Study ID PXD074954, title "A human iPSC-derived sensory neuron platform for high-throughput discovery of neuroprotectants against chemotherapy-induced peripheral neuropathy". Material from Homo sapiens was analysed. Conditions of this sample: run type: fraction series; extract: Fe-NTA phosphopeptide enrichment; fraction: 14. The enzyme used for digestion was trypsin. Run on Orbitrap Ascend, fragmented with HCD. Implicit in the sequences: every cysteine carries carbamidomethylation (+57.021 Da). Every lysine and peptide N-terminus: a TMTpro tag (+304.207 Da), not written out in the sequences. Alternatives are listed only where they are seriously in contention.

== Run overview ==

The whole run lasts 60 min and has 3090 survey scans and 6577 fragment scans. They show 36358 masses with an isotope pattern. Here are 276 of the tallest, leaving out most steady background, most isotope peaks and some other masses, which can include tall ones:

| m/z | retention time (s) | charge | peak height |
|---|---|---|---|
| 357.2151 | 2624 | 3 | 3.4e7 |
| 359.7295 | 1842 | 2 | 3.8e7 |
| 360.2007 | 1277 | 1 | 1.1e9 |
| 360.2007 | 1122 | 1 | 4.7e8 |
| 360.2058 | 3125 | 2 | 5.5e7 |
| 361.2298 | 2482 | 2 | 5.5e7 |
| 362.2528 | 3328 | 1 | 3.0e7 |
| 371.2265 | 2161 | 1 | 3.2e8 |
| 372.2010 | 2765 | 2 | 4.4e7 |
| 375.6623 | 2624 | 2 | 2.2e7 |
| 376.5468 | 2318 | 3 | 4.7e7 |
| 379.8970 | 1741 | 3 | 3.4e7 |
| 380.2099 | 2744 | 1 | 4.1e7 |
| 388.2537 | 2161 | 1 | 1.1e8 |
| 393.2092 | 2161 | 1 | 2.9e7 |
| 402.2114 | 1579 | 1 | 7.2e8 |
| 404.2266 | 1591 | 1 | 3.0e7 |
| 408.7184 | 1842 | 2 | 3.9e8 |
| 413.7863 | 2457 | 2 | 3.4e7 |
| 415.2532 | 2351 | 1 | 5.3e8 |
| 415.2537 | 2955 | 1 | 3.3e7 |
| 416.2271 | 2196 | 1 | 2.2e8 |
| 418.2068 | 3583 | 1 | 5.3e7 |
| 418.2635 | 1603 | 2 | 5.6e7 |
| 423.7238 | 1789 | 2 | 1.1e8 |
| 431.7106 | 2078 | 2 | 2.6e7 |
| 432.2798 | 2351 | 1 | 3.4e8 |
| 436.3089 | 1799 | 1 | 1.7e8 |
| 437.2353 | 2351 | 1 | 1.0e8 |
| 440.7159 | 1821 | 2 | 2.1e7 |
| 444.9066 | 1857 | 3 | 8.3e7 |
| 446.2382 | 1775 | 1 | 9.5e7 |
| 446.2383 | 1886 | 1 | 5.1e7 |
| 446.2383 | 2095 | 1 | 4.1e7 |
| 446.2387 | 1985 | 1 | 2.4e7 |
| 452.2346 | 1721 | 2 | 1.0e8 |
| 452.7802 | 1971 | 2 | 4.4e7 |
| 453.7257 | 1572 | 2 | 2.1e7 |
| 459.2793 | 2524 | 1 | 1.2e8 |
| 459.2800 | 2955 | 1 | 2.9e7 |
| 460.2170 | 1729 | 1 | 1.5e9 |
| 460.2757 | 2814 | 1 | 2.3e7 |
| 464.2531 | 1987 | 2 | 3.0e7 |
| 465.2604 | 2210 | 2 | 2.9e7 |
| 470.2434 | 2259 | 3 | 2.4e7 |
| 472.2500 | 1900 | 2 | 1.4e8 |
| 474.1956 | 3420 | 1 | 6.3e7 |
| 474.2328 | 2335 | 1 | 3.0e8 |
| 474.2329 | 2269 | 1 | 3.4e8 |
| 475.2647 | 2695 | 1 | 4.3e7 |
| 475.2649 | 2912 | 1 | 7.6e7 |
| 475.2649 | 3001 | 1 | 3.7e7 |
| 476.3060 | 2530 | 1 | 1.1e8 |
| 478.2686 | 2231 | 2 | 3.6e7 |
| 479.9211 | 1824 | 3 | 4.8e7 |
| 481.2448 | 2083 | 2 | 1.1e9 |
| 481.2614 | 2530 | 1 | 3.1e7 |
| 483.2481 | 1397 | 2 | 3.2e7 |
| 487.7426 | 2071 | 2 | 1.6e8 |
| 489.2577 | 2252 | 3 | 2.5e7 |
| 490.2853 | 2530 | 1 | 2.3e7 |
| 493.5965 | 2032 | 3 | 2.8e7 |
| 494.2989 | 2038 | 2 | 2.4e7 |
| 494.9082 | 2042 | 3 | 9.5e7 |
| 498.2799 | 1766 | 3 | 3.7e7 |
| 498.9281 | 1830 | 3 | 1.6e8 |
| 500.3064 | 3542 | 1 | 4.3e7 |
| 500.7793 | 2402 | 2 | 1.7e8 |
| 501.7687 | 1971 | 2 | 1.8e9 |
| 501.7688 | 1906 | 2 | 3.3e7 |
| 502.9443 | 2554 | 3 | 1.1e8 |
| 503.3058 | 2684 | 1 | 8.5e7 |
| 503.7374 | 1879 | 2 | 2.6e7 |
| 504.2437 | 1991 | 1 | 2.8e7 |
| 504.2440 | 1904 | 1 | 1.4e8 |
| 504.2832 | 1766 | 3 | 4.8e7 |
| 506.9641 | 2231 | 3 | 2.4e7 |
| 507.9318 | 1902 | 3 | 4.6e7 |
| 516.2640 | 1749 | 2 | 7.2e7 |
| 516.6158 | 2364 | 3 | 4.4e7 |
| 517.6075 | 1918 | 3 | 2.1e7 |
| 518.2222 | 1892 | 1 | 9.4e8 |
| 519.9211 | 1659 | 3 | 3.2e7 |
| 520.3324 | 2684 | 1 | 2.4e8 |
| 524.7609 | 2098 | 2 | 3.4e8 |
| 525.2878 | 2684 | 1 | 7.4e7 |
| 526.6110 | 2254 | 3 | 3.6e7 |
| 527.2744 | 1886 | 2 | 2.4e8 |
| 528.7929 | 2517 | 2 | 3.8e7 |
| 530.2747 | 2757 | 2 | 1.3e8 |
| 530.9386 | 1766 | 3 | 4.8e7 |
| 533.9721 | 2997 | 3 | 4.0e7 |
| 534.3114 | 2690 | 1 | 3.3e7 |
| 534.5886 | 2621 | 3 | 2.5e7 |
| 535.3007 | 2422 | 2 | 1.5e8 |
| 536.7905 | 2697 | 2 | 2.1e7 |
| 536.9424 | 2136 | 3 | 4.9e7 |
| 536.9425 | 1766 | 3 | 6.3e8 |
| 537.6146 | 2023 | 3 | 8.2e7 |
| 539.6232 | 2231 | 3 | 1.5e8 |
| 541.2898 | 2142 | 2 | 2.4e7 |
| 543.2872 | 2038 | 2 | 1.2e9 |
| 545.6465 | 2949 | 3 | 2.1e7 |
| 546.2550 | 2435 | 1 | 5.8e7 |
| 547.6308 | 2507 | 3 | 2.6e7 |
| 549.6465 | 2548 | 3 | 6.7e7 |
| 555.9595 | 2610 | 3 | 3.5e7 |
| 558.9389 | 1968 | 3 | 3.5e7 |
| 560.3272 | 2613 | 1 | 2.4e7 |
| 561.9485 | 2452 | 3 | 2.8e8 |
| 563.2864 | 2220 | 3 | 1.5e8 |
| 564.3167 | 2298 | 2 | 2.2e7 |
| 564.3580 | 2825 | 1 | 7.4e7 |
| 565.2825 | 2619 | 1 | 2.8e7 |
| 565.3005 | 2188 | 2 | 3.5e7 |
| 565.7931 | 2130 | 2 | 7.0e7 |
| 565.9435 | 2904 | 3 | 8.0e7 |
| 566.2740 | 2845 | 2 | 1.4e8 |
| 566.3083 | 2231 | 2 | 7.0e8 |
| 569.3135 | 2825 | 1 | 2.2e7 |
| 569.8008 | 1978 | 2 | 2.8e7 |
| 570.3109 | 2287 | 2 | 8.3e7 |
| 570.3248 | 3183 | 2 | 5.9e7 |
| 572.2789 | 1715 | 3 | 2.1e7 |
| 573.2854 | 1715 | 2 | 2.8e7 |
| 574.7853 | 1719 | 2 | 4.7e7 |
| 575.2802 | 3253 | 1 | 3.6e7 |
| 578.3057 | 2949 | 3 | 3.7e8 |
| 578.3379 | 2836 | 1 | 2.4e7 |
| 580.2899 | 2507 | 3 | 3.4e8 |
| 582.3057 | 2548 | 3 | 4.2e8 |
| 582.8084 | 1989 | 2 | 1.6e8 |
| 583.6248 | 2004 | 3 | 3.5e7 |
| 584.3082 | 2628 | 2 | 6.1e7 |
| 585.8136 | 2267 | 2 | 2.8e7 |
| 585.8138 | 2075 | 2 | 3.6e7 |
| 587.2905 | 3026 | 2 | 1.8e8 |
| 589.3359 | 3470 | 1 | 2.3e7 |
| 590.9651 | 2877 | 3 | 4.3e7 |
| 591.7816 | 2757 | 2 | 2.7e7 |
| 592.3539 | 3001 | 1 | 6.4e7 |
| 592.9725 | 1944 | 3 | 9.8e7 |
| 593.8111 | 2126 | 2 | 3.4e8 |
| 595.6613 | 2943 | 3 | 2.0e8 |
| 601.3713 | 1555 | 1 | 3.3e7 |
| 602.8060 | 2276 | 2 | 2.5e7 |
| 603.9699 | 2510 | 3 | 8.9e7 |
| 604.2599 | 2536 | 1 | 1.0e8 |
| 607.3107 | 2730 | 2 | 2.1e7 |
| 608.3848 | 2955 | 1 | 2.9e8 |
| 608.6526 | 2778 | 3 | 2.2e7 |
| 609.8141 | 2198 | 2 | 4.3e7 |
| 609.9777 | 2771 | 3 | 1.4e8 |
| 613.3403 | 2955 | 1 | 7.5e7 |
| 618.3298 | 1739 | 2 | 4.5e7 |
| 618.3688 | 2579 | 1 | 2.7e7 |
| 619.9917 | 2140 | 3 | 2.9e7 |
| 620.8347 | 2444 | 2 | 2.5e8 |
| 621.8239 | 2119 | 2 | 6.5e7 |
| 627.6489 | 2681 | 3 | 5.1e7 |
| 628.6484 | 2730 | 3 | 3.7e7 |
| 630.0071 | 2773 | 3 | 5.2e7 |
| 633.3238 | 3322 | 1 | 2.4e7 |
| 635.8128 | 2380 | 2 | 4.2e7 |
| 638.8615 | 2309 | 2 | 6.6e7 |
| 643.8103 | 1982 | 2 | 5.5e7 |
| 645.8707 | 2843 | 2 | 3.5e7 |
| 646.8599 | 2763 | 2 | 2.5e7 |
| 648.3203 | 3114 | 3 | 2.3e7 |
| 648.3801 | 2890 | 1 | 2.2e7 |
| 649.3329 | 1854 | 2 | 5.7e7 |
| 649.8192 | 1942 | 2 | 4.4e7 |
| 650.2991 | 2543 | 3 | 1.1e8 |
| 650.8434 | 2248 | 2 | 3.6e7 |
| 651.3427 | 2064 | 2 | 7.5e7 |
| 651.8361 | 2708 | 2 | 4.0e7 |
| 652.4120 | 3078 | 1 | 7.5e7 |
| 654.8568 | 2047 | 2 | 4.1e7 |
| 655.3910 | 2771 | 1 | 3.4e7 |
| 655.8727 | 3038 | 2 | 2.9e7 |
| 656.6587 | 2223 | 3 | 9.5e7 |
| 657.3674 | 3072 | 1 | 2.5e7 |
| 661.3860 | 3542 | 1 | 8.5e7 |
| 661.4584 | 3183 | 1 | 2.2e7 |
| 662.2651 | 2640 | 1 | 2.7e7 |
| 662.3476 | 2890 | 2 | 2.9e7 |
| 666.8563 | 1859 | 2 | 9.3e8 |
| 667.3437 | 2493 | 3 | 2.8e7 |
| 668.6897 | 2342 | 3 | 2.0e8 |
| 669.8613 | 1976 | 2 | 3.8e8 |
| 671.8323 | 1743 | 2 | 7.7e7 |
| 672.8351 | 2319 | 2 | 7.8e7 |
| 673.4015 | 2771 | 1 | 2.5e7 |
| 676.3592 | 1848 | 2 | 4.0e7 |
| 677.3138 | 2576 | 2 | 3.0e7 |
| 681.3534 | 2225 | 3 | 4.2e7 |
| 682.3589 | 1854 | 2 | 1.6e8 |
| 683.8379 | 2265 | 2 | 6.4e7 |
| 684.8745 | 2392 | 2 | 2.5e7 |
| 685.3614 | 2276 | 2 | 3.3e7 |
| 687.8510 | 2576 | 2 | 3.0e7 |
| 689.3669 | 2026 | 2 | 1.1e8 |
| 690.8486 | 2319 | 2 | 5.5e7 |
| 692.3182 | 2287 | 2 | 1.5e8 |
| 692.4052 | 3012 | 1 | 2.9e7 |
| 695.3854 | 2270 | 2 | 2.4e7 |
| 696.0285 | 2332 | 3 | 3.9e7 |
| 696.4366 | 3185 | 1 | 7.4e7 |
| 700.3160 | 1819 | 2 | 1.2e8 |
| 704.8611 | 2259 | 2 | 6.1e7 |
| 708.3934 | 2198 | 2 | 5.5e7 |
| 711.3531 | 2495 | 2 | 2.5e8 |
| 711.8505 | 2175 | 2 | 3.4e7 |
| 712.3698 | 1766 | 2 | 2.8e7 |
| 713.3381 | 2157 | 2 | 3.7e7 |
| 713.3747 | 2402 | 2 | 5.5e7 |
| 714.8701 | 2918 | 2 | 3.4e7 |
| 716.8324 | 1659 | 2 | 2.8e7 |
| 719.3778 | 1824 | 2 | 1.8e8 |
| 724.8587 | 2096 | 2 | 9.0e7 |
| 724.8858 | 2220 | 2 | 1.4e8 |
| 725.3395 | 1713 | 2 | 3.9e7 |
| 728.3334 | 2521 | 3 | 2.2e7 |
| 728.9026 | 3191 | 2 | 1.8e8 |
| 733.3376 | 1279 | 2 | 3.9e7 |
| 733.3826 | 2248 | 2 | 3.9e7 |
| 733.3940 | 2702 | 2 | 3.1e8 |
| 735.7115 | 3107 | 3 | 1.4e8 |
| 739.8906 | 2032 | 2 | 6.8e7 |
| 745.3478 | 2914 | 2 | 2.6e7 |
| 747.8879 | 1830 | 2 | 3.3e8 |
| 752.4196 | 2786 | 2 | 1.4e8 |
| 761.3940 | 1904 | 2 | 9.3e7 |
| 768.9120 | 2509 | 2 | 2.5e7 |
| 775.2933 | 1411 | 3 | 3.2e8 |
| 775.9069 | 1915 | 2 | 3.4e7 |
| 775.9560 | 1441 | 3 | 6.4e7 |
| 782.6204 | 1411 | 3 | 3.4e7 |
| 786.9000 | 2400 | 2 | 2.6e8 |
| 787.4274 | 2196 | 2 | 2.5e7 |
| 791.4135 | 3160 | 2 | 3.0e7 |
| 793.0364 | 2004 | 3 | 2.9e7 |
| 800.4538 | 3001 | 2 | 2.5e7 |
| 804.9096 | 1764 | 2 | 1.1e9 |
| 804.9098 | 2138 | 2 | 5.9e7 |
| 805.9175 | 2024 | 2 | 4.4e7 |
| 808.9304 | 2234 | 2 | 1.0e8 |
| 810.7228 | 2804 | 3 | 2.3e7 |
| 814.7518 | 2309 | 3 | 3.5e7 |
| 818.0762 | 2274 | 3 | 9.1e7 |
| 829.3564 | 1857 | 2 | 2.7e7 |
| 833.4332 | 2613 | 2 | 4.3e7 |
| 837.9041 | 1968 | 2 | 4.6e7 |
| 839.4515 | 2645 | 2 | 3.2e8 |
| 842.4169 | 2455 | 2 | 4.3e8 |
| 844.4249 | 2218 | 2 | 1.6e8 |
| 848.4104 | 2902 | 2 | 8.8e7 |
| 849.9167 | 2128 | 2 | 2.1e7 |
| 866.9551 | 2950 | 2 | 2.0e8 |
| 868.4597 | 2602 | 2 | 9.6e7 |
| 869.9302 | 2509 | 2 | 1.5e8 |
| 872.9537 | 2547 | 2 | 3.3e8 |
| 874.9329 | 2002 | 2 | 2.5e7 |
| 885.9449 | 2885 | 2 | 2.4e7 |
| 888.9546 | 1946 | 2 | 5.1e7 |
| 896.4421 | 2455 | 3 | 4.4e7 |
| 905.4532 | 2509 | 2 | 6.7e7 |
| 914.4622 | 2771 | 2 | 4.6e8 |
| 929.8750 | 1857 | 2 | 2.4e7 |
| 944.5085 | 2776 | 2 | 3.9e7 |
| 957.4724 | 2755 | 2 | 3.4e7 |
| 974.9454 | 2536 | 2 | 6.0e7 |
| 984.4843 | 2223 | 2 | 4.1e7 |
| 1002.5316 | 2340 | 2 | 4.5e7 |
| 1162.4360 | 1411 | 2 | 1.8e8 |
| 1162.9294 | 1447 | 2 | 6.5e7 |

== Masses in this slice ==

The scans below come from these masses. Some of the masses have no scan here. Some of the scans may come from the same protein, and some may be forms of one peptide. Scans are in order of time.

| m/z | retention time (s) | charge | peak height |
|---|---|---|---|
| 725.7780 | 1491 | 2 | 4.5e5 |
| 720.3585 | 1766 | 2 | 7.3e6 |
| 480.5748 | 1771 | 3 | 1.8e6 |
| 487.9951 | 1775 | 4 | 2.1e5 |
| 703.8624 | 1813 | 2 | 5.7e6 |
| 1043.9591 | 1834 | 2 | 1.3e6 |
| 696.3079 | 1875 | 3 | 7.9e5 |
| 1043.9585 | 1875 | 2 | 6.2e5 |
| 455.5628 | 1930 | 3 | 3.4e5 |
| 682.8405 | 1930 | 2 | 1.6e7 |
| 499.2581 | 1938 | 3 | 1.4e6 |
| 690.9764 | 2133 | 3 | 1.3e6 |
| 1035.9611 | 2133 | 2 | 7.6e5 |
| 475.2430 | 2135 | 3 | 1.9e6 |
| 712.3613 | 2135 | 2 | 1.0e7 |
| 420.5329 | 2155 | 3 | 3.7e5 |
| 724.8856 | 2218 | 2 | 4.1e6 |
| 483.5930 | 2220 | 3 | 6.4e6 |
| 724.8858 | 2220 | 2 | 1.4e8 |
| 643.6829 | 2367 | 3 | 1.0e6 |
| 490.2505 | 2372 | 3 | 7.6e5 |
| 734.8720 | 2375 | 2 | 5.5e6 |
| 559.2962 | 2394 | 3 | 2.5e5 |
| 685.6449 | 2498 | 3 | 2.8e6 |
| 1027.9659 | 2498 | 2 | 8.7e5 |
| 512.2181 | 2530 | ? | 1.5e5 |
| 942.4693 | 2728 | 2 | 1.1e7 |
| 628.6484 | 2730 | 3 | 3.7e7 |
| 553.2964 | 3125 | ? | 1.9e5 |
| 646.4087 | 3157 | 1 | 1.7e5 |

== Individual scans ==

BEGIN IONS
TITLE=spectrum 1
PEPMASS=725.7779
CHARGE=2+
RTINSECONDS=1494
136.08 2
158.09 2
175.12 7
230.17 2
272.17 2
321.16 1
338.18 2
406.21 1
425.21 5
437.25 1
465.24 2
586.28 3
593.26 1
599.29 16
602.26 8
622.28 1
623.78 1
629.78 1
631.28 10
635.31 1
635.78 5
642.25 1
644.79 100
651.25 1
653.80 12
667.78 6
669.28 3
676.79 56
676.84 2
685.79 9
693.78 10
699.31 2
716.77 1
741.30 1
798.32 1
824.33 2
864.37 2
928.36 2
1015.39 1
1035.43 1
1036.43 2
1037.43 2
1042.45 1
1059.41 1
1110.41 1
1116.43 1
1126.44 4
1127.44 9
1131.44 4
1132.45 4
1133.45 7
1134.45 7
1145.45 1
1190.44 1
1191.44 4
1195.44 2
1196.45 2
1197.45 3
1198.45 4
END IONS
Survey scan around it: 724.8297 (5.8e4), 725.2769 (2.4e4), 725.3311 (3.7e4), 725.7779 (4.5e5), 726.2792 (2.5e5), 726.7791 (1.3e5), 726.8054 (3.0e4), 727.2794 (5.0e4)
Annotated peaks:
175.12  y1
338.18  y2
425.21  y3
465.24  b1
699.31  b3
158.09  y1-17
321.16  y2-17
741.30  y6-98
635.31  b3-64
928.36  b5-98
1015.39  b6-98
437.25  a1
676.79  parent-98^2
693.78  parent-64^2
716.77  parent-18^2
136.08  Imm-Y
Call: CM[Oxidation]SCS[Phospho]SYR
P(correct): 0.95
Source protein: Receptor-type tyrosine-protein phosphatase zeta (PTPRZ1, P23471)

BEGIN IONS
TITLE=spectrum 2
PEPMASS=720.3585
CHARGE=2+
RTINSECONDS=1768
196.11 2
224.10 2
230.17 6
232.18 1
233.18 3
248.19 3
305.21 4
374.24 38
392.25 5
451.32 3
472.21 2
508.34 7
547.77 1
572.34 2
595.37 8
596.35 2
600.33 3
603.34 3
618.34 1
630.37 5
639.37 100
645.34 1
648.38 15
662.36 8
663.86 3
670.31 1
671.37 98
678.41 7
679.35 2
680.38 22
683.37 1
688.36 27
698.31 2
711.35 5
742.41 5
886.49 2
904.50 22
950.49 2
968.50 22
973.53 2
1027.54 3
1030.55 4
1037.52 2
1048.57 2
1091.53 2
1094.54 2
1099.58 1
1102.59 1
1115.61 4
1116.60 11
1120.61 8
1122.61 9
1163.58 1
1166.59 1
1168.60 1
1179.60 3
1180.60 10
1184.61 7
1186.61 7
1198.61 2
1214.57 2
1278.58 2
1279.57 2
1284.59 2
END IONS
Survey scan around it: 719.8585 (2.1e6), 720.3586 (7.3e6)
Annotated peaks:
451.32  y1
508.34  y2
595.37  y3
742.41  y4
968.50  y6
472.21  b1
698.31  b3
678.41  y4-64
904.50  y6-64
950.49  y6-18
600.33  b3-98
670.31  a3
671.37  parent-98^2
688.36  parent-64^2
711.35  parent-18^2
305.21  tag ion
Call: S[Phospho]PEM[Oxidation]SGK
P(correct): 0.99
Source protein: Isoform 4 of Rap guanine nucleotide exchange factor 1 (RAPGEF1, Q13905-4)

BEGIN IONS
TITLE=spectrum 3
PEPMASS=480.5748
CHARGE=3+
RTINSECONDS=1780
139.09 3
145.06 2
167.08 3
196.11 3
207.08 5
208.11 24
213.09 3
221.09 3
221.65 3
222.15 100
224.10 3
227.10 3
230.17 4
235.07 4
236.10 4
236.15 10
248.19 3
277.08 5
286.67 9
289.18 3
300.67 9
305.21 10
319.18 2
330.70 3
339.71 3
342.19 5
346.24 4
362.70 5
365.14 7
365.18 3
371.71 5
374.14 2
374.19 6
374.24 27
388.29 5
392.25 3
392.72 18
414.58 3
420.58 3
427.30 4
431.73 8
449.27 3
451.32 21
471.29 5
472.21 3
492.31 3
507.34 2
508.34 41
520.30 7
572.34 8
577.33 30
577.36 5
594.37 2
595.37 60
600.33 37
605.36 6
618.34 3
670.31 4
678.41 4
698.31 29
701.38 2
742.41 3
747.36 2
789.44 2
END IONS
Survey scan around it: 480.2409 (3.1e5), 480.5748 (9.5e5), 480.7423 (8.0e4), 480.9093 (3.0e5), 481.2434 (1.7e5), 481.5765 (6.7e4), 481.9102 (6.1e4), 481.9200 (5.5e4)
The same neutral mass as scan 2, at another charge and at about the same time. The peaks in common include that scan's b1, b3, y1, y2, y3 and y4.
Annotated peaks:
451.32  y1
508.34  y2
595.37  y3
742.41  y4
371.71  y4^2
472.21  b1
698.31  b3
577.36  y3-18
289.18  y3-18^2
678.41  y4-64
339.71  y4-64^2
362.70  y4-18^2
471.29  b2-98
600.33  b3-98
747.36  b4-98
670.31  a3
374.14  int. PEM[Oxidation]
305.21  tag ion
Call: S[Phospho]PEM[Oxidation]SGK
P(correct): 0.99
Source protein: Isoform 4 of Rap guanine nucleotide exchange factor 1 (RAPGEF1, Q13905-4)

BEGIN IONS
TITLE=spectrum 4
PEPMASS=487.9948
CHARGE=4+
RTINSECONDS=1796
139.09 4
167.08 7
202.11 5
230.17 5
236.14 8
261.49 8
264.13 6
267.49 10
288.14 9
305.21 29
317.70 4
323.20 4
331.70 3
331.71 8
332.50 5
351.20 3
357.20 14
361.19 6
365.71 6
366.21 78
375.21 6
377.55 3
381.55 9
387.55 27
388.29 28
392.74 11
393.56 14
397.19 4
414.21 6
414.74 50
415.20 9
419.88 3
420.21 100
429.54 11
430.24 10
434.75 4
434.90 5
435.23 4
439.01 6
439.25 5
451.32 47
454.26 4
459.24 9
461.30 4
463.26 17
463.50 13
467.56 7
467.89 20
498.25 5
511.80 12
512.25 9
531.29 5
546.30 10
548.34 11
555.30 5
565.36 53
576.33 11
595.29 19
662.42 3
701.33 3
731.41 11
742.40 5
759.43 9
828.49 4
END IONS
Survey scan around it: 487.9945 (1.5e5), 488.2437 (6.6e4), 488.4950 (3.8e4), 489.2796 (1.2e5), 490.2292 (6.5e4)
Annotated peaks:
451.32  y1
565.36  y2
662.42  y3
331.71  y3^2
331.70  b3^2
415.20  b4^2
512.25  b6^2
548.34  y2-17
323.20  y3-17^2
828.49  y5-98
511.80  y7-98^2
731.41  b4-98
366.21  b4-98^2
414.74  b5-98^2
463.26  b6-98^2
595.29  b8-98^2
463.50  parent-98^4
305.21  tag ion
Call: RNSS[Phospho]PPPS[Phospho]PNK
P(correct): 0.95
Source protein: Plasma membrane calcium-transporting ATPase 1 (ATP2B1, P20020)

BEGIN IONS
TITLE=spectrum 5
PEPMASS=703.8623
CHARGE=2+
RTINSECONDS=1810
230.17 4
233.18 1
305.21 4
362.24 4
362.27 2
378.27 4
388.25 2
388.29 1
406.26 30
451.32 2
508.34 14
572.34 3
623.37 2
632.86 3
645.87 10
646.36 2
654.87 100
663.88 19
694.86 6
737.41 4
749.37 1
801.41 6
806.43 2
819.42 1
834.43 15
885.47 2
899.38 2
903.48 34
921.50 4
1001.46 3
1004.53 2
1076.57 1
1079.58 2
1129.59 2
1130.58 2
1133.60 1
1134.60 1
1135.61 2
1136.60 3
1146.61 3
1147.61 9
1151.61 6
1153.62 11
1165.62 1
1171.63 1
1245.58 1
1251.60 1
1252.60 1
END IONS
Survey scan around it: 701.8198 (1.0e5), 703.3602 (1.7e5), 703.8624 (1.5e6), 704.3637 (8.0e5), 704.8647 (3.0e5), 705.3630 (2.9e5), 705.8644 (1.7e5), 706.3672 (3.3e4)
Annotated peaks:
451.32  y1
508.34  y2
623.37  y3
737.41  y4
1001.46  y6
406.26  b1
899.38  b5
806.43  y5-98
903.48  y6-98
572.34  b3-98
801.41  b5-98
378.27  a1
654.87  parent-98^2
694.86  parent-18^2
305.21  tag ion
Call: TPS[Phospho]NDGK
P(correct): 0.99
Source protein: Mediator of RNA polymerase II transcription subunit 1 (MED1, Q15648)

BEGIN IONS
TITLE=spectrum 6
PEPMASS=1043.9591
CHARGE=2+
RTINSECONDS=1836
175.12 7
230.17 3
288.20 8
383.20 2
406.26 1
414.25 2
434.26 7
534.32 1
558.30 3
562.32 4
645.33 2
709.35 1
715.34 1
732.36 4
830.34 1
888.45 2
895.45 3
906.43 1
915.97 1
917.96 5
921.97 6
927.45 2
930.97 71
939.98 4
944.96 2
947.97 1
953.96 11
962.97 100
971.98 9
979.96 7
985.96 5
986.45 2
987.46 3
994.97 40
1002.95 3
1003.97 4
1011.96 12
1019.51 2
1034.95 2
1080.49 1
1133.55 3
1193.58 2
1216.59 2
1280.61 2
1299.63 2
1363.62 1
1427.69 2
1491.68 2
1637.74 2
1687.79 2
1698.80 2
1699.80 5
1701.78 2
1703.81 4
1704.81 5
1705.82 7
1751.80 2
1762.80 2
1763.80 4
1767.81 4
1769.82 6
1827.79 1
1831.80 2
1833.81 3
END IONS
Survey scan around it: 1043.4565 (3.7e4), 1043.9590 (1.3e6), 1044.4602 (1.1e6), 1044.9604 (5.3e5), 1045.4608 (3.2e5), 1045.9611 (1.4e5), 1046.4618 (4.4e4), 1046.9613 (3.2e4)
Annotated peaks:
175.12  y1
288.20  y2
830.34  y8
434.26  b1
562.32  b2
709.35  b3
414.25  y4-98
558.30  y6-98
645.33  y7-98
732.36  y8-98
1019.51  y11-98
1133.55  y12-98
906.43  b5-64
1080.49  b7-64
1193.58  b8-64
1280.61  b9-64
406.26  a1
534.32  a2
994.97  parent-98^2
1011.96  parent-64^2
1034.95  parent-18^2
Call: EQM[Oxidation]M[Oxidation]NSSISSGSGS[Phospho]LR
P(correct): 0.80
Other contenders: EQM[Oxidation]M[Oxidation]NSSISSGS[Phospho]GSLR (0.15)
Source protein: Disks large homolog 1 (DLG1, Q12959)

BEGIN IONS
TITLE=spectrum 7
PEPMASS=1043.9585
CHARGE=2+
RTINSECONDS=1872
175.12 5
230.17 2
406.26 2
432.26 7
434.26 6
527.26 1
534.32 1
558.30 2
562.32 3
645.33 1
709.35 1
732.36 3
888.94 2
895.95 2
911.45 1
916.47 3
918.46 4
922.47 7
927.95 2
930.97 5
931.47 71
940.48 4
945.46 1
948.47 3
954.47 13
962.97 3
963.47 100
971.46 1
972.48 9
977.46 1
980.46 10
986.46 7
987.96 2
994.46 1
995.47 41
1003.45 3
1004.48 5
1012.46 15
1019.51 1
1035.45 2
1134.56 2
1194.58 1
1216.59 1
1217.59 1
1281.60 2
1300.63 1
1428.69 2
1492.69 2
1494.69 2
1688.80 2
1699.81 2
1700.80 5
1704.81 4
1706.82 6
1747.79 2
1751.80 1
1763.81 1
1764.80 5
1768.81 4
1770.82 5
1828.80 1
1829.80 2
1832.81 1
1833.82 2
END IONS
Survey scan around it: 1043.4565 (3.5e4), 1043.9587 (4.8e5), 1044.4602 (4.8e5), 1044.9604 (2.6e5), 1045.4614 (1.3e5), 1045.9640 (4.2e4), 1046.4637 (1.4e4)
Annotated peaks:
175.12  y1
432.26  y4
434.26  b1
562.32  b2
709.35  b3
558.30  y6-98
645.33  y7-98
732.36  y8-98
1019.51  y11-98
406.26  a1
534.32  a2
Call: EQM[Oxidation]M[Oxidation]NSSISSGS[Phospho]GSLR
P(correct): 0.65
Other contenders: EQM[Oxidation]M[Oxidation]NSSISS[Phospho]GSGSLR (0.15)
Source protein: Disks large homolog 1 (DLG1, Q12959), if the peptide is right

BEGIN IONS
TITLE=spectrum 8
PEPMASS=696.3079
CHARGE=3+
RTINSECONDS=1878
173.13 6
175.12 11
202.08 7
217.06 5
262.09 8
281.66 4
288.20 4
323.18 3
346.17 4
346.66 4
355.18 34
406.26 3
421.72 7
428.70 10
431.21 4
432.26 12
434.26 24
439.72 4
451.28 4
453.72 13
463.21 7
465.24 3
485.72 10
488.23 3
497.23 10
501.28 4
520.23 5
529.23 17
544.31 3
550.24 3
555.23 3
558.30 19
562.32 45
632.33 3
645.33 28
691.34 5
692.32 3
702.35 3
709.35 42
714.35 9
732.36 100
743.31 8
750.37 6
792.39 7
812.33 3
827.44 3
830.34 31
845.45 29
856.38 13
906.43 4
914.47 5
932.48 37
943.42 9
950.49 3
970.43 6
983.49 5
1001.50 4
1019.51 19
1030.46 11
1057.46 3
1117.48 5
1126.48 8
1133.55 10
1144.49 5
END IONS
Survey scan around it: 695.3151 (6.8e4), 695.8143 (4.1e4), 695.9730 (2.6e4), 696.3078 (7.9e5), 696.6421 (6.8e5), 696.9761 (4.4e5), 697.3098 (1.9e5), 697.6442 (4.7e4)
Annotated peaks:
175.12  y1
288.20  y2
432.26  y4
743.31  y7
830.34  y8
943.42  y9
1030.46  y10
1117.48  y11
434.26  b1
562.32  b2
709.35  b3
856.38  b4
970.43  b5
1057.46  b6
1144.49  b7
501.28  y5-98
558.30  y6-98
645.33  y7-98
732.36  y8-98
812.33  y8-18
845.45  y9-98
463.21  y9-18^2
932.48  y10-98
1019.51  y11-98
550.24  y11-18^2
1133.55  y12-98
544.31  b2-18
691.34  b3-18
692.32  b3-17
792.39  b4-64
906.43  b5-64
1126.48  b7-18
406.26  a1
202.08  int. NS
262.09  int. M[Oxidation]N
Call: EQM[Oxidation]M[Oxidation]NSSISSGS[Phospho]GSLR
P(correct): 0.95
Source protein: Disks large homolog 1 (DLG1, Q12959)

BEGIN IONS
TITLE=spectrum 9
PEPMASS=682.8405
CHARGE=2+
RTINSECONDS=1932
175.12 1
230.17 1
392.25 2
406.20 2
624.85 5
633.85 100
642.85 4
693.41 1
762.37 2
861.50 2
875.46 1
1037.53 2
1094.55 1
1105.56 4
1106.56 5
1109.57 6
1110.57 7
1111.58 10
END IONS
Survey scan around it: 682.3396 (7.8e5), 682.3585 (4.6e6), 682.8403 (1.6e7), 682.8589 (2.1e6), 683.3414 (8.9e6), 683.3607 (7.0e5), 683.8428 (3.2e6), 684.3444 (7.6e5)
Annotated peaks:
175.12  y1
406.20  y4
392.25  b1
693.41  b4
762.37  y8-98
875.46  y9-98
861.50  b6-98
633.85  parent-98^2
Call: SISTVS[Phospho]SGSR
P(correct): 0.90
Source protein: Protein sprouty homolog 2 (SPRY2, O43597)

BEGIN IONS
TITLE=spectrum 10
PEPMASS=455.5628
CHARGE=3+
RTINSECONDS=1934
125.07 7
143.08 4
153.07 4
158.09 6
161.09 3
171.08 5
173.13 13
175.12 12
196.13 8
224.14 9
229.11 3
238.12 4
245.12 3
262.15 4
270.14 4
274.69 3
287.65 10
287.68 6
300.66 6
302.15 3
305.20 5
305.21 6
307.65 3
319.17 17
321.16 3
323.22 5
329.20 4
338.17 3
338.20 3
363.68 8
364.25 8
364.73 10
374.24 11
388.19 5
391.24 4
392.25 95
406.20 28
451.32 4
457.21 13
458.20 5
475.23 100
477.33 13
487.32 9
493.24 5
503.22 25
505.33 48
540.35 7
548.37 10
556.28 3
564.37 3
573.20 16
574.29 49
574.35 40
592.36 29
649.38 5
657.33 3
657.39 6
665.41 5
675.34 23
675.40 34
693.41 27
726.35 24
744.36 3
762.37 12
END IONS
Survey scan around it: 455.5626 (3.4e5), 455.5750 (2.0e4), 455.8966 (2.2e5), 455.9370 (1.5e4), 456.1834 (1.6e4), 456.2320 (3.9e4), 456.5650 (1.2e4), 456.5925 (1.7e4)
Same neutral mass as scan 9, in a different charge state and at about the same time. Shared peaks include scan 9's b1, b4, y1 and y4.
Annotated peaks:
175.12  y1
262.15  y2
319.17  y3
406.20  y4
573.20  y5
392.25  b1
505.33  b2
592.36  b3
693.41  b4
158.09  y1-17
245.12  y2-17
302.15  y3-17
388.19  y4-18
475.23  y5-98
238.12  y5-98^2
574.29  y6-98
287.65  y6-98^2
675.34  y7-98
338.17  y7-98^2
762.37  y8-98
487.32  b2-18
574.35  b3-18
675.40  b4-18
364.25  a1
477.33  a2
564.37  a3
665.41  a4
305.21  tag ion
Call: SISTVS[Phospho]SGSR
P(correct): 0.95
Source protein: Protein sprouty homolog 2 (SPRY2, O43597)

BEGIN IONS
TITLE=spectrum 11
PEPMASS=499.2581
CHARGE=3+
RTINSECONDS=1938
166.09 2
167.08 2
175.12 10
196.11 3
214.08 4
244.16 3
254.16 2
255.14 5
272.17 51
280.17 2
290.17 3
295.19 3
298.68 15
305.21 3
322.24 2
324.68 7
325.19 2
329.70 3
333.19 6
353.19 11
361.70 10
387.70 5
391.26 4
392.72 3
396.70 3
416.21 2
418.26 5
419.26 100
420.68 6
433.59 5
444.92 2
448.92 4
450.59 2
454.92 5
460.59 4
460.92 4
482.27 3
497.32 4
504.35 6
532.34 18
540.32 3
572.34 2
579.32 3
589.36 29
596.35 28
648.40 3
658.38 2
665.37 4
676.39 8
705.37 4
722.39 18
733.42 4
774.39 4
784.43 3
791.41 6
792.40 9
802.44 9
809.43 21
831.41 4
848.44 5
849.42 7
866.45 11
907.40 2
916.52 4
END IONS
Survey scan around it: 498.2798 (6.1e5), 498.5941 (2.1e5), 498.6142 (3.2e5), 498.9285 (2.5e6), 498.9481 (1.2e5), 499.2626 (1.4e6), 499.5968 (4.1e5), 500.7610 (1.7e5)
Annotated peaks:
907.40  y5
532.34  b2
589.36  b3
676.39  b4
791.41  b5
722.39  y4-98
361.70  y4-98^2
809.43  y5-98
866.45  y6-98
572.34  b3-17
658.38  b4-18
774.39  b5-17
504.35  a2
648.40  a4
305.21  tag ion
Call: LNGSDS[Phospho]SK
P(correct): 0.15
Other contenders: LNGSDSS[Phospho]K (0.10)
Source protein: Protein cramped-like (CRAMP1, Q96RY5), if the peptide is right

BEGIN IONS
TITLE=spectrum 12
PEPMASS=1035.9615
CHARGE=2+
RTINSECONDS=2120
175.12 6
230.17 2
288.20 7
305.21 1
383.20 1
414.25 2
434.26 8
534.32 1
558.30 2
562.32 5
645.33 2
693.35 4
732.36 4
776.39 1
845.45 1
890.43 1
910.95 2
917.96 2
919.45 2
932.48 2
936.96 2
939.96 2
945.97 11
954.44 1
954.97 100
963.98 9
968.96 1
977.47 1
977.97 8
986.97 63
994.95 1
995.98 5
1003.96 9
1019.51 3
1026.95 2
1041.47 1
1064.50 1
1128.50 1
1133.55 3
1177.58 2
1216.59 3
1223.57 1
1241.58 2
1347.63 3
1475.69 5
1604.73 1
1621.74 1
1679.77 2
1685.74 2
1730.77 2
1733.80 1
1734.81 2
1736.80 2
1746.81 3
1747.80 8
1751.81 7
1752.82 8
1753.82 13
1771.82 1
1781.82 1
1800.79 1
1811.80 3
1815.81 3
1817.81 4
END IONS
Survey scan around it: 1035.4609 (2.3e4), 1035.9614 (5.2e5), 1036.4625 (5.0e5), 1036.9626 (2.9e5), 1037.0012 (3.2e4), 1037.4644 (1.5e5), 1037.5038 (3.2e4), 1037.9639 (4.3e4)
Compared with scan 8, the neutral mass is about 15.99 Da lighter. Shared peaks include that scan's b1, b2, y1 and y2. Moved by the same mass: scan 8's b3 to 693.35, b5 to 954.44, b6 to 1041.47, b7 to 1128.50.
Annotated peaks:
175.12  y1
288.20  y2
434.26  b1
562.32  b2
693.35  b3
954.44  b5
1041.47  b6
1128.50  b7
1241.58  b8
414.25  y4-98
558.30  y6-98
645.33  y7-98
732.36  y8-98
845.45  y9-98
932.48  y10-98
1019.51  y11-98
1133.55  y12-98
776.39  b4-64
890.43  b5-64
977.47  b6-64
1064.50  b7-64
1177.58  b8-64
1223.57  b8-18
1685.74  b14-98
534.32  a2
986.97  parent-98^2
1003.96  parent-64^2
1026.95  parent-18^2
305.21  tag ion
Call: EQMM[Oxidation]NSSISSGSGS[Phospho]LR
P(correct): 0.75
Other contenders: EQMM[Oxidation]NSSISSGS[Phospho]GSLR (0.15)
Source protein: Disks large homolog 1 (DLG1, Q12959)

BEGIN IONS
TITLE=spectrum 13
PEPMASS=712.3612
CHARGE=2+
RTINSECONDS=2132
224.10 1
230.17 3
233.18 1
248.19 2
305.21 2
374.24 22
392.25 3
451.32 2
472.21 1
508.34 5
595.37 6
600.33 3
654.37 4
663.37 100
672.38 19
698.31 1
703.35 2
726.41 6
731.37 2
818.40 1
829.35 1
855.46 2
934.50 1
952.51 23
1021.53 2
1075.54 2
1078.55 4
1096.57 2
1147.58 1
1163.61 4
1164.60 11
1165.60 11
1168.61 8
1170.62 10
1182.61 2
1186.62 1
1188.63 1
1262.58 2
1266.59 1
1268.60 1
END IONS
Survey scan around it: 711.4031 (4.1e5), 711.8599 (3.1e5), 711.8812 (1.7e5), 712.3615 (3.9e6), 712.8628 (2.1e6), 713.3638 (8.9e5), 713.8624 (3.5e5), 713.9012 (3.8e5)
Against scan 2, this peptide measures about 15.99 Da lighter. Recurring here: that scan's b1, b3, y1, y2 and y3. Shifted by that mass: that scan's y4 to 726.41, y6 to 952.51.
Annotated peaks:
451.32  y1
508.34  y2
595.37  y3
726.41  y4
855.46  y5
952.51  y6
472.21  b1
698.31  b3
829.35  b4
934.50  y6-18
600.33  b3-98
731.37  b4-98
818.40  b5-98
663.37  parent-98^2
703.35  parent-18^2
305.21  tag ion
Call: S[Phospho]PEMSGK
P(correct): 0.99
Source protein: Isoform 4 of Rap guanine nucleotide exchange factor 1 (RAPGEF1, Q13905-4)

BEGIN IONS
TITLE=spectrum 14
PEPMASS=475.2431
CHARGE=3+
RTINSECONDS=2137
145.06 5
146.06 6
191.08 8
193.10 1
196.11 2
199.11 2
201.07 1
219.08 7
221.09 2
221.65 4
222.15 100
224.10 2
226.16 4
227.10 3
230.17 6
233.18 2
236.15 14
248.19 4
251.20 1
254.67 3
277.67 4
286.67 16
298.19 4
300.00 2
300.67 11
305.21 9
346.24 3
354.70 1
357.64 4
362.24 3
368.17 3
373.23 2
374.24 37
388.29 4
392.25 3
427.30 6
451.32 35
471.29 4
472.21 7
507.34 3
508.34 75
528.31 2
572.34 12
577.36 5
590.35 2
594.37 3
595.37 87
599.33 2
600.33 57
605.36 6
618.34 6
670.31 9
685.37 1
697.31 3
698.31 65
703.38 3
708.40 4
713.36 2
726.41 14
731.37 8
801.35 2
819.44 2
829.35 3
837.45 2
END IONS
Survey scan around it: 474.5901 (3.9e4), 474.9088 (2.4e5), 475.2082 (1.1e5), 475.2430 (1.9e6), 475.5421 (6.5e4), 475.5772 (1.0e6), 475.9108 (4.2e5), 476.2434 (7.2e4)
The same neutral mass as scan 13, in a different charge state and at about the same time. The peaks in common include that scan's b1, b3, b4, y1, y2, y3 and y4.
Annotated peaks:
451.32  y1
226.16  y1^2
508.34  y2
254.67  y2^2
595.37  y3
298.19  y3^2
726.41  y4
472.21  b1
698.31  b3
829.35  b4
577.36  y3-18
708.40  y4-18
354.70  y4-18^2
837.45  y5-18
471.29  b2-98
600.33  b3-98
731.37  b4-98
670.31  a3
801.35  a4
145.06  int. SG
191.08  int. MS-28
199.11  int. PE-28
201.07  int. MS-18
219.08  int. MS
227.10  int. PE
305.21  tag ion
Call: S[Phospho]PEMSGK
P(correct): 0.99
Source protein: Isoform 4 of Rap guanine nucleotide exchange factor 1 (RAPGEF1, Q13905-4)

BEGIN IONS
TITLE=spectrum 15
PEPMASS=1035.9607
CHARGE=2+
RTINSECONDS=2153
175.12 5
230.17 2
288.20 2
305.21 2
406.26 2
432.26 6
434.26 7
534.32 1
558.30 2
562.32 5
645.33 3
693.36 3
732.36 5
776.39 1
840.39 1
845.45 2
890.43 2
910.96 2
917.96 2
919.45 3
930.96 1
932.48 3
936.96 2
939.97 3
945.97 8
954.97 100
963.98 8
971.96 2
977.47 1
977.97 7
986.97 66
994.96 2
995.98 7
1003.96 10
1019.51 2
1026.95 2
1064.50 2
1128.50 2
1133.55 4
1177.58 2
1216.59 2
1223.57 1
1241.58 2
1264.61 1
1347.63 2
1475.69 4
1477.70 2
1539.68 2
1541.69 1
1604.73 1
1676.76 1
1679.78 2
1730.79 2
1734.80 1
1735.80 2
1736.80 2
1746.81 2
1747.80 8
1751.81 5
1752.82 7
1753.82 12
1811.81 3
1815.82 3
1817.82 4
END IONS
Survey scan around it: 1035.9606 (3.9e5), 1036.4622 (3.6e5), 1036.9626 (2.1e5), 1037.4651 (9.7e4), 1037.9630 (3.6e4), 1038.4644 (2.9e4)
Relative to scan 8, the neutral mass is about 16.00 Da lighter. The peaks in common include that scan's b1, b2, y1, y2 and y4. Moved by the same mass: that scan's b3 to 693.36, b4 to 840.39, b7 to 1128.50.
Annotated peaks:
175.12  y1
288.20  y2
432.26  y4
434.26  b1
562.32  b2
693.36  b3
840.39  b4
1128.50  b7
1241.58  b8
558.30  y6-98
645.33  y7-98
732.36  y8-98
845.45  y9-98
932.48  y10-98
1019.51  y11-98
1133.55  y12-98
1539.68  y15-98
776.39  b4-64
890.43  b5-64
977.47  b6-64
1064.50  b7-64
1177.58  b8-64
1223.57  b8-18
1264.61  b9-64
1541.69  b12-98
406.26  a1
534.32  a2
986.97  parent-98^2
1003.96  parent-64^2
1026.95  parent-18^2
305.21  tag ion
Call: EQMM[Oxidation]NSSISSGS[Phospho]GSLR
P(correct): 0.70
Other contenders: EQMM[Oxidation]NSSISS[Phospho]GSGSLR (0.20)
Source protein: Disks large homolog 1 (DLG1, Q12959)

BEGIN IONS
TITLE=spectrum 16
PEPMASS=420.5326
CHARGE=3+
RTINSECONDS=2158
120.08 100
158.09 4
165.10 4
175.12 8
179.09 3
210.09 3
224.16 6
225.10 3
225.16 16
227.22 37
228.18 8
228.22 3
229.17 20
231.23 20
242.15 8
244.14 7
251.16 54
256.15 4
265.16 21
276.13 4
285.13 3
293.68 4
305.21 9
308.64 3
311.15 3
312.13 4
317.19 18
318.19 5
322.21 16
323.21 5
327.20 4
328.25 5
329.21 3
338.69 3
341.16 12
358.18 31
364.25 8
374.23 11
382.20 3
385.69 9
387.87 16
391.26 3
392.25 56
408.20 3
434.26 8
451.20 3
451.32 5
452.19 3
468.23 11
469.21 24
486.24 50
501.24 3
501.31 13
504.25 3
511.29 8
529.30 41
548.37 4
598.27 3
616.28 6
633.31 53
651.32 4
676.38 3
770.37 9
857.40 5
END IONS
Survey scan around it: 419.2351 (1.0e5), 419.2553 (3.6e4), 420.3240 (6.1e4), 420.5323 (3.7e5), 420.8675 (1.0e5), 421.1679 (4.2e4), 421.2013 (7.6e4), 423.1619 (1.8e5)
Annotated peaks:
175.12  y1
392.25  b1
529.30  b2
265.16  b2^2
676.38  b3
338.69  b3^2
158.09  y1-17
244.14  y2-98
358.18  y3-98
486.24  y4-98
633.31  y5-98
770.37  y6-98
385.69  y6-98^2
511.29  b2-18
256.15  b2-18^2
364.25  a1
501.31  a2
387.87  parent-98^3
276.13  int. FQ
285.13  int. HF
120.08  Imm-F
305.21  tag ion
Call: SHFQNS[Phospho]R
P(correct): 0.85
Source protein: Pre-B-cell leukemia transcription factor-interacting protein 1 (PBXIP1, Q96AQ6)

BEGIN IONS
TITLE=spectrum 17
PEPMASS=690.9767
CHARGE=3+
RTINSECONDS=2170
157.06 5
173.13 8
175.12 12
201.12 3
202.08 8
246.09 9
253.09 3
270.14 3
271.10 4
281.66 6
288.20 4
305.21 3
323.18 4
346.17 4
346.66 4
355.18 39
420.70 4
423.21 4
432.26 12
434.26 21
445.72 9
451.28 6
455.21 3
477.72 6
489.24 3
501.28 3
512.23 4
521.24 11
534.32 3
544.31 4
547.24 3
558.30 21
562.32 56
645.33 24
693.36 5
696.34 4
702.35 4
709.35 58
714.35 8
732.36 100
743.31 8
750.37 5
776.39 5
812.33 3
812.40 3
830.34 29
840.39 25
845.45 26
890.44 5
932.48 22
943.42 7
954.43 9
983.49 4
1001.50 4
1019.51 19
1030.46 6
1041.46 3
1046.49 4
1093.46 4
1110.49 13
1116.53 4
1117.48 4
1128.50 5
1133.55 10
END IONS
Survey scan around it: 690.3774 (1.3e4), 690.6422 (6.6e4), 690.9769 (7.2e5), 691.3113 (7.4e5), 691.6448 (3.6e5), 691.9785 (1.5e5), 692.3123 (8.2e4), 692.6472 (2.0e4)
Against scan 8, the neutral mass is about 15.99 Da lighter. Shared peaks include that scan's y1, y2, y4, y7, y8, y9, y10 and y11. Moved by the same mass: scan 8's b4 to 840.39, b5 to 954.43, b6 to 1041.46, b7 to 1128.50.
Annotated peaks:
175.12  y1
288.20  y2
432.26  y4
743.31  y7
830.34  y8
943.42  y9
1030.46  y10
1117.48  y11
434.26  b1
562.32  b2
709.35  b3
840.39  b4
954.43  b5
1041.46  b6
1128.50  b7
501.28  y5-98
558.30  y6-98
645.33  y7-98
732.36  y8-98
812.33  y8-18
845.45  y9-98
932.48  y10-98
1019.51  y11-98
1133.55  y12-98
544.31  b2-18
776.39  b4-64
890.44  b5-64
1110.49  b7-18
534.32  a2
812.40  a4
173.13  int. SI-28
201.12  int. SI
202.08  int. NS
246.09  int. MN
305.21  tag ion
Call: EQM[Oxidation]MNSSISSGS[Phospho]GSLR
P(correct): 0.85
Other contenders: EQM[Oxidation]MNSSISSGSGS[Phospho]LR (0.10)
Source protein: Disks large homolog 1 (DLG1, Q12959)

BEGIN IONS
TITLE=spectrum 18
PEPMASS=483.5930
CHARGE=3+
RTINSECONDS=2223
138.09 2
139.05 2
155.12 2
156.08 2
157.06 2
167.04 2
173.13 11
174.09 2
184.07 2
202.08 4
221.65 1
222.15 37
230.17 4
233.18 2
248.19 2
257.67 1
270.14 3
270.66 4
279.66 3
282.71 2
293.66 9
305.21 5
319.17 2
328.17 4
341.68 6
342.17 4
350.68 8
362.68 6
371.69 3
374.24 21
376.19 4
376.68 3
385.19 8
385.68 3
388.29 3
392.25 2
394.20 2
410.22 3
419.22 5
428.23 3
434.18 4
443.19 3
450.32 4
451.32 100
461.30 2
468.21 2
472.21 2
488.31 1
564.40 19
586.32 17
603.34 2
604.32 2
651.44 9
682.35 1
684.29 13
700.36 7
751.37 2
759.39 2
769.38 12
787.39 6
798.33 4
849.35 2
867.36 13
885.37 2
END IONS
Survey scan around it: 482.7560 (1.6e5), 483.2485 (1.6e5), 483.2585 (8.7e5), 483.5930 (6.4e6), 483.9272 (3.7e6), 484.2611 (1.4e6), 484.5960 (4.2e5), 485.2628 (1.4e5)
Annotated peaks:
451.32  y1
564.40  y2
282.71  y2^2
651.44  y3
472.21  b1
684.29  b3
798.33  b4
885.37  b5
374.24  y4-18^2
586.32  b3-98
700.36  b4-98
787.39  b5-98
867.36  b5-18
174.09  int. NS-28
184.07  int. NS-18
202.08  int. NS
305.21  tag ion
Call: S[Phospho]PDNSIK
P(correct): 0.99
Source protein: REST corepressor 1 (RCOR1, Q9UKL0)

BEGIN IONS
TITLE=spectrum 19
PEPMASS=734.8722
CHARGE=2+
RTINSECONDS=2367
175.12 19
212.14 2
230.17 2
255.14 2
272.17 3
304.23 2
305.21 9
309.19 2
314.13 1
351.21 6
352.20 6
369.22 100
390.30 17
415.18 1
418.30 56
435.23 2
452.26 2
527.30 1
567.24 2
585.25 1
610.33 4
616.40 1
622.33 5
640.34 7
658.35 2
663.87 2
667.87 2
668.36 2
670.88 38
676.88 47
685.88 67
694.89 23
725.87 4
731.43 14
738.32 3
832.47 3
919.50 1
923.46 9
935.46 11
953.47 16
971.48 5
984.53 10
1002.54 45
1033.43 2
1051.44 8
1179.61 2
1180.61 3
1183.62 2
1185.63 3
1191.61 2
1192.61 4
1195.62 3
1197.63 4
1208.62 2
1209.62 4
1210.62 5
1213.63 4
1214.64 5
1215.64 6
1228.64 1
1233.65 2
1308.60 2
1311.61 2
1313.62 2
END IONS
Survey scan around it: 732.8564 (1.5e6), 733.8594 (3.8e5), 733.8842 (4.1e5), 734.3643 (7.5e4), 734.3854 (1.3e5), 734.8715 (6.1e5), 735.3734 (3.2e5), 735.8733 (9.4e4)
Annotated peaks:
175.12  y1
272.17  y2
369.22  y3
738.32  y6
1051.44  y9
418.30  b1
616.40  b3
731.43  b4
832.47  b5
919.50  b6
255.14  y2-17
351.21  y3-18
352.20  y3-17
452.26  y4-98
640.34  y6-98
953.47  y9-98
1033.43  y9-18
1002.54  b7-98
390.30  a1
685.88  parent-98^2
725.87  parent-18^2
314.13  int. PTD
415.18  int. PTDT
305.21  tag ion
Call: IPTDTST[Phospho]PPR
P(correct): 0.98
Source protein: Circadian locomoter output cycles protein kaput (CLOCK, O15516)

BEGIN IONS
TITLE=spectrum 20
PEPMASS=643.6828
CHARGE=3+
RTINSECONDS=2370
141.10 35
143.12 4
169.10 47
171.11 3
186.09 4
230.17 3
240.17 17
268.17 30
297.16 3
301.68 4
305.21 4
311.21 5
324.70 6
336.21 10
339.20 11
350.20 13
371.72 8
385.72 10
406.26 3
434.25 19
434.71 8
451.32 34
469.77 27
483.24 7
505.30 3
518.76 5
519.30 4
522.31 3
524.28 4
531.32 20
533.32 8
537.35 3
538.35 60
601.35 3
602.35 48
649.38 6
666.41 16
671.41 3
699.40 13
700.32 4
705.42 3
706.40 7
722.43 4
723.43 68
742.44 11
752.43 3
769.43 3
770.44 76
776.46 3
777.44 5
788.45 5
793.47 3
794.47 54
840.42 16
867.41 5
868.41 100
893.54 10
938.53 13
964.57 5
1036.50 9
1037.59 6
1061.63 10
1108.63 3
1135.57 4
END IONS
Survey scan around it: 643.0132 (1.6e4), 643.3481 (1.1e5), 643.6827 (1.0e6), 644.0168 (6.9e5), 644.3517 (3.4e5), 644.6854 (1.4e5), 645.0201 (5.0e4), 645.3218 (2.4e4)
Annotated peaks:
451.32  y1
538.35  y2
666.41  y3
723.43  y4
794.47  y5
893.54  y6
964.57  y7
1061.63  y8
531.32  y8^2
434.25  b1
533.32  b2
700.32  b3
868.41  b5
1036.50  b7
1135.57  b8
649.38  y3-17
324.70  y3-18^2
705.42  y4-18
706.40  y4-17
776.46  y5-18
777.44  y5-17
522.31  y8-18^2
602.35  b3-98
699.40  b4-98
770.44  b5-98
938.53  b7-98
1037.59  b8-98
1108.63  b9-98
406.26  a1
840.42  a5
141.10  int. PA-28
143.12  int. AV-28
169.10  int. PA
171.11  int. AV
186.09  int. GQ
268.17  int. PAV
339.20  int. APAV
524.28  int. PAVAGQ
305.21  tag ion
Call: EVS[Phospho]PAPAVAGQSK
P(correct): 0.99
Source protein: Signal-induced proliferation-associated 1-like protein 3 (SIPA1L3, O60292)

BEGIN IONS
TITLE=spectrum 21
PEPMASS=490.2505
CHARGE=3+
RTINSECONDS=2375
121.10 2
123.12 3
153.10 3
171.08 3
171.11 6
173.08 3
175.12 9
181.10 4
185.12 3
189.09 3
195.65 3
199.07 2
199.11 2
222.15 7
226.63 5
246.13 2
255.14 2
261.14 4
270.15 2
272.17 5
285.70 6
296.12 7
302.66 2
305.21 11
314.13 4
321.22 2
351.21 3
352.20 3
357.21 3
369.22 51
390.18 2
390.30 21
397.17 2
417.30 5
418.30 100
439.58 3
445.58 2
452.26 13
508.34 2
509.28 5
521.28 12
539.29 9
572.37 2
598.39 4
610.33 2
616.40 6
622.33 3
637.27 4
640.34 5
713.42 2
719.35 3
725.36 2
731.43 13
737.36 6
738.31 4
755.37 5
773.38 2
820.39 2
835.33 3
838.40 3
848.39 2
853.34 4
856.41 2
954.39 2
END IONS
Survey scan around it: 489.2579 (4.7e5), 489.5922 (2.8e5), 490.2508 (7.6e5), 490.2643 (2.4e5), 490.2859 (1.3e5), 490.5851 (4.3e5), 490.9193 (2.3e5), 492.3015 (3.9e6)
Same neutral mass as scan 19, in a different charge state and at about the same time. Recurring here: scan 19's b1, b3, b4, y1, y2, y3 and y6.
Annotated peaks:
175.12  y1
272.17  y2
369.22  y3
185.12  y3^2
637.27  y5
738.31  y6
853.34  y7
954.39  y8
418.30  b1
616.40  b3
731.43  b4
255.14  y2-17
351.21  y3-18
352.20  y3-17
452.26  y4-98
226.63  y4-98^2
539.29  y5-98
270.15  y5-98^2
640.34  y6-98
755.37  y7-98
835.33  y7-18
856.41  y8-98
598.39  b3-18
713.42  b4-18
390.30  a1
171.08  int. TS-18
171.11  int. PT-28
181.10  int. PT-18
189.09  int. TS
199.11  int. PT
296.12  int. PTD-18
314.13  int. PTD
305.21  tag ion
Call: IPTDTST[Phospho]PPR
P(correct): 0.98
Source protein: Circadian locomoter output cycles protein kaput (CLOCK, O15516)

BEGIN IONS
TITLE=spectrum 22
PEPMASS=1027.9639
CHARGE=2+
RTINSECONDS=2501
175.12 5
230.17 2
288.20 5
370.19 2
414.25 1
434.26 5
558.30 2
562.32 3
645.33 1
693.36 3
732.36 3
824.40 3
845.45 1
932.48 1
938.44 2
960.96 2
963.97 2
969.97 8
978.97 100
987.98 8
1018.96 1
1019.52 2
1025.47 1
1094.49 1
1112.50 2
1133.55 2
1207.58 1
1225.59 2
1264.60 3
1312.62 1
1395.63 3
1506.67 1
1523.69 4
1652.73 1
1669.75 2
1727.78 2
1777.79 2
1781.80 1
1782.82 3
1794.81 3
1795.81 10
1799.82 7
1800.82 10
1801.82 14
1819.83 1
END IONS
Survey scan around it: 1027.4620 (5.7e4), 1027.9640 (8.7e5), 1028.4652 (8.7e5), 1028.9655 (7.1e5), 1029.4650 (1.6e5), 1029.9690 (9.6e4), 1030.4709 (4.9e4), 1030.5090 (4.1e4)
Against scan 17, this peptide measures about 16.00 Da lighter. Shared peaks include that scan's b1, b2, y1 and y2. Moved by the same mass: that scan's b3 to 693.36, b4 to 824.40, b5 to 938.44, b6 to 1025.47, b7 to 1112.50.
Annotated peaks:
175.12  y1
288.20  y2
434.26  b1
562.32  b2
693.36  b3
824.40  b4
938.44  b5
1025.47  b6
1112.50  b7
1225.59  b8
1312.62  b9
414.25  y4-98
558.30  y6-98
645.33  y7-98
732.36  y8-98
845.45  y9-98
932.48  y10-98
1019.52  y11-98
1133.55  y12-98
1264.60  y13-98
1395.63  y14-98
1523.69  y15-98
1094.49  b7-18
1207.58  b8-18
1669.75  b14-98
1782.82  b15-98
978.97  parent-98^2
1018.96  parent-18^2
Call: EQMMNSSISSGSGS[Phospho]LR
P(correct): 0.85
Other contenders: EQMMNSSISSGS[Phospho]GSLR (0.10)
Source protein: Disks large homolog 1 (DLG1, Q12959)

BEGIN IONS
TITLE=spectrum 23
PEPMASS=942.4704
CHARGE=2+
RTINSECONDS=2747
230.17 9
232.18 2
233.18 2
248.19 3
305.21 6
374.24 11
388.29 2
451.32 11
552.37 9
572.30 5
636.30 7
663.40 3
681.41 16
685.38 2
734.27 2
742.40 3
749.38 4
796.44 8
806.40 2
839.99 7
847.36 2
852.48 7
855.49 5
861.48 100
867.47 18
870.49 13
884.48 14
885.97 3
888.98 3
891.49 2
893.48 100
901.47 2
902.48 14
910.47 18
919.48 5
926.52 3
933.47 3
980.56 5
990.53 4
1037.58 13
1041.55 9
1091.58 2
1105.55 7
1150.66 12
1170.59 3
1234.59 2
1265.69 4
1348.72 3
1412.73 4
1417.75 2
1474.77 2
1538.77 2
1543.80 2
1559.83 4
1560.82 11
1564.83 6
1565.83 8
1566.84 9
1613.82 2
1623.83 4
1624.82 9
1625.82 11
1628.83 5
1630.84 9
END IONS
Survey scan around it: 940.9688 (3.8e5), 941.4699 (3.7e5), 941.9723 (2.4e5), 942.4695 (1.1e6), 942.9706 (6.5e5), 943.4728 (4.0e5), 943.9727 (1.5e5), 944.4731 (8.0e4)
Annotated peaks:
451.32  y1
552.37  y2
681.41  y3
796.44  y4
867.47  y5
980.56  y6
1037.58  y7
1150.66  y8
1265.69  y9
1412.73  y10
734.27  b3
847.36  b4
663.40  y3-18
1348.72  y10-64
636.30  b3-98
749.38  b4-98
806.40  b5-98
919.48  b6-98
990.53  b7-98
1105.55  b8-98
1234.59  b9-98
893.48  parent-98^2
910.47  parent-64^2
933.47  parent-18^2
305.21  tag ion
Call: S[Phospho]M[Oxidation]DLGIADETK
P(correct): 0.99
Source protein: Partitioning defective 3 homolog (PARD3, Q8TEW0)

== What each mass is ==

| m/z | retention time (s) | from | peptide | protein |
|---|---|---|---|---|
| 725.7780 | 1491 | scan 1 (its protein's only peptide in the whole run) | CM[Oxidation]SCS[Phospho]SYR | PTPRZ1 (rests on one peptide) |
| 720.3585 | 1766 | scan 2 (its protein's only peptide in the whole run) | S[Phospho]PEM[Oxidation]SGK | RAPGEF1 (rests on one peptide) |
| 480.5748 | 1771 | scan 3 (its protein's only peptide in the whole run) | S[Phospho]PEM[Oxidation]SGK | RAPGEF1 (rests on one peptide) |
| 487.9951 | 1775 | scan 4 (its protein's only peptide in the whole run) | RNSS[Phospho]PPPS[Phospho]PNK | ATP2B1 (rests on one peptide) |
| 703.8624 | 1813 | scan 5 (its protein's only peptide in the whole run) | TPS[Phospho]NDGK | MED1 (rests on one peptide) |
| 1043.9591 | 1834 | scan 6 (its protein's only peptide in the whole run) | EQM[Oxidation]M[Oxidation]NSSISSGSGS[Phospho]LR (site uncertain) | DLG1 (rests on one peptide) |
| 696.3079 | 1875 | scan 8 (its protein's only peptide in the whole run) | EQM[Oxidation]M[Oxidation]NSSISSGS[Phospho]GSLR | DLG1 (rests on one peptide) |
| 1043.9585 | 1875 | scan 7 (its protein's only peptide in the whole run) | EQM[Oxidation]M[Oxidation]NSSISSGS[Phospho]GSLR (uncertain) | DLG1, if the peptide is right (rests on one peptide) |
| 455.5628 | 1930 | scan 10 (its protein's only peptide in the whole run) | SISTVS[Phospho]SGSR | SPRY2 (rests on one peptide) |
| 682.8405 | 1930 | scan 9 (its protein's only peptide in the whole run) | SISTVS[Phospho]SGSR | SPRY2 (rests on one peptide) |
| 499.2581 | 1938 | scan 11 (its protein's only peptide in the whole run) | LNGSDS[Phospho]SK (only a guess) | CRAMP1, if the peptide is right (rests on one peptide) |
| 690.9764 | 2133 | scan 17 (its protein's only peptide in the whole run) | EQM[Oxidation]MNSSISSGS[Phospho]GSLR (site uncertain) | DLG1 (rests on one peptide) |
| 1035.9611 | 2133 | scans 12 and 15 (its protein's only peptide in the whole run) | EQMM[Oxidation]NSSISSGSGS[Phospho]LR (site uncertain) | DLG1 (rests on one peptide) |
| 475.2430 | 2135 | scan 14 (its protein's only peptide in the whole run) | S[Phospho]PEMSGK | RAPGEF1 (rests on one peptide) |
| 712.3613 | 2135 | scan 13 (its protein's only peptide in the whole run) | S[Phospho]PEMSGK | RAPGEF1 (rests on one peptide) |
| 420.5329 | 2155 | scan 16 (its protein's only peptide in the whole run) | SHFQNS[Phospho]R | PBXIP1 (rests on one peptide) |
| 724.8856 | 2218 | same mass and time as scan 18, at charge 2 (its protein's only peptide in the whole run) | S[Phospho]PDNSIK | RCOR1 (rests on one peptide) |
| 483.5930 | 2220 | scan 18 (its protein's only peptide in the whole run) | S[Phospho]PDNSIK | RCOR1 (rests on one peptide) |
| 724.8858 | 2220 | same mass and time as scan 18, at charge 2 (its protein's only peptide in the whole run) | S[Phospho]PDNSIK | RCOR1 (rests on one peptide) |
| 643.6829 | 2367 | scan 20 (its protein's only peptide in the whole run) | EVS[Phospho]PAPAVAGQSK | SIPA1L3 (rests on one peptide) |
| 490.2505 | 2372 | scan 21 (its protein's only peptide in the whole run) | IPTDTST[Phospho]PPR | CLOCK (rests on one peptide) |
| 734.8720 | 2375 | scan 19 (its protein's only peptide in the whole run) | IPTDTST[Phospho]PPR | CLOCK (rests on one peptide) |
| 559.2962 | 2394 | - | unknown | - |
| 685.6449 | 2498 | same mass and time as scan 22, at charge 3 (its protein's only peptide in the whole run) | EQMMNSSISSGSGS[Phospho]LR (site uncertain) | DLG1 (rests on one peptide) |
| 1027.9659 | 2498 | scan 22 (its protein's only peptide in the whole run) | EQMMNSSISSGSGS[Phospho]LR (site uncertain) | DLG1 (rests on one peptide) |
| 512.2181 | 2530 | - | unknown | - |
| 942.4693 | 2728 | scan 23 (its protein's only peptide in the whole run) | S[Phospho]M[Oxidation]DLGIADETK | PARD3 (rests on one peptide) |
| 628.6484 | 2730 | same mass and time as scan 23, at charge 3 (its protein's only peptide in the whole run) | S[Phospho]M[Oxidation]DLGIADETK | PARD3 (rests on one peptide) |
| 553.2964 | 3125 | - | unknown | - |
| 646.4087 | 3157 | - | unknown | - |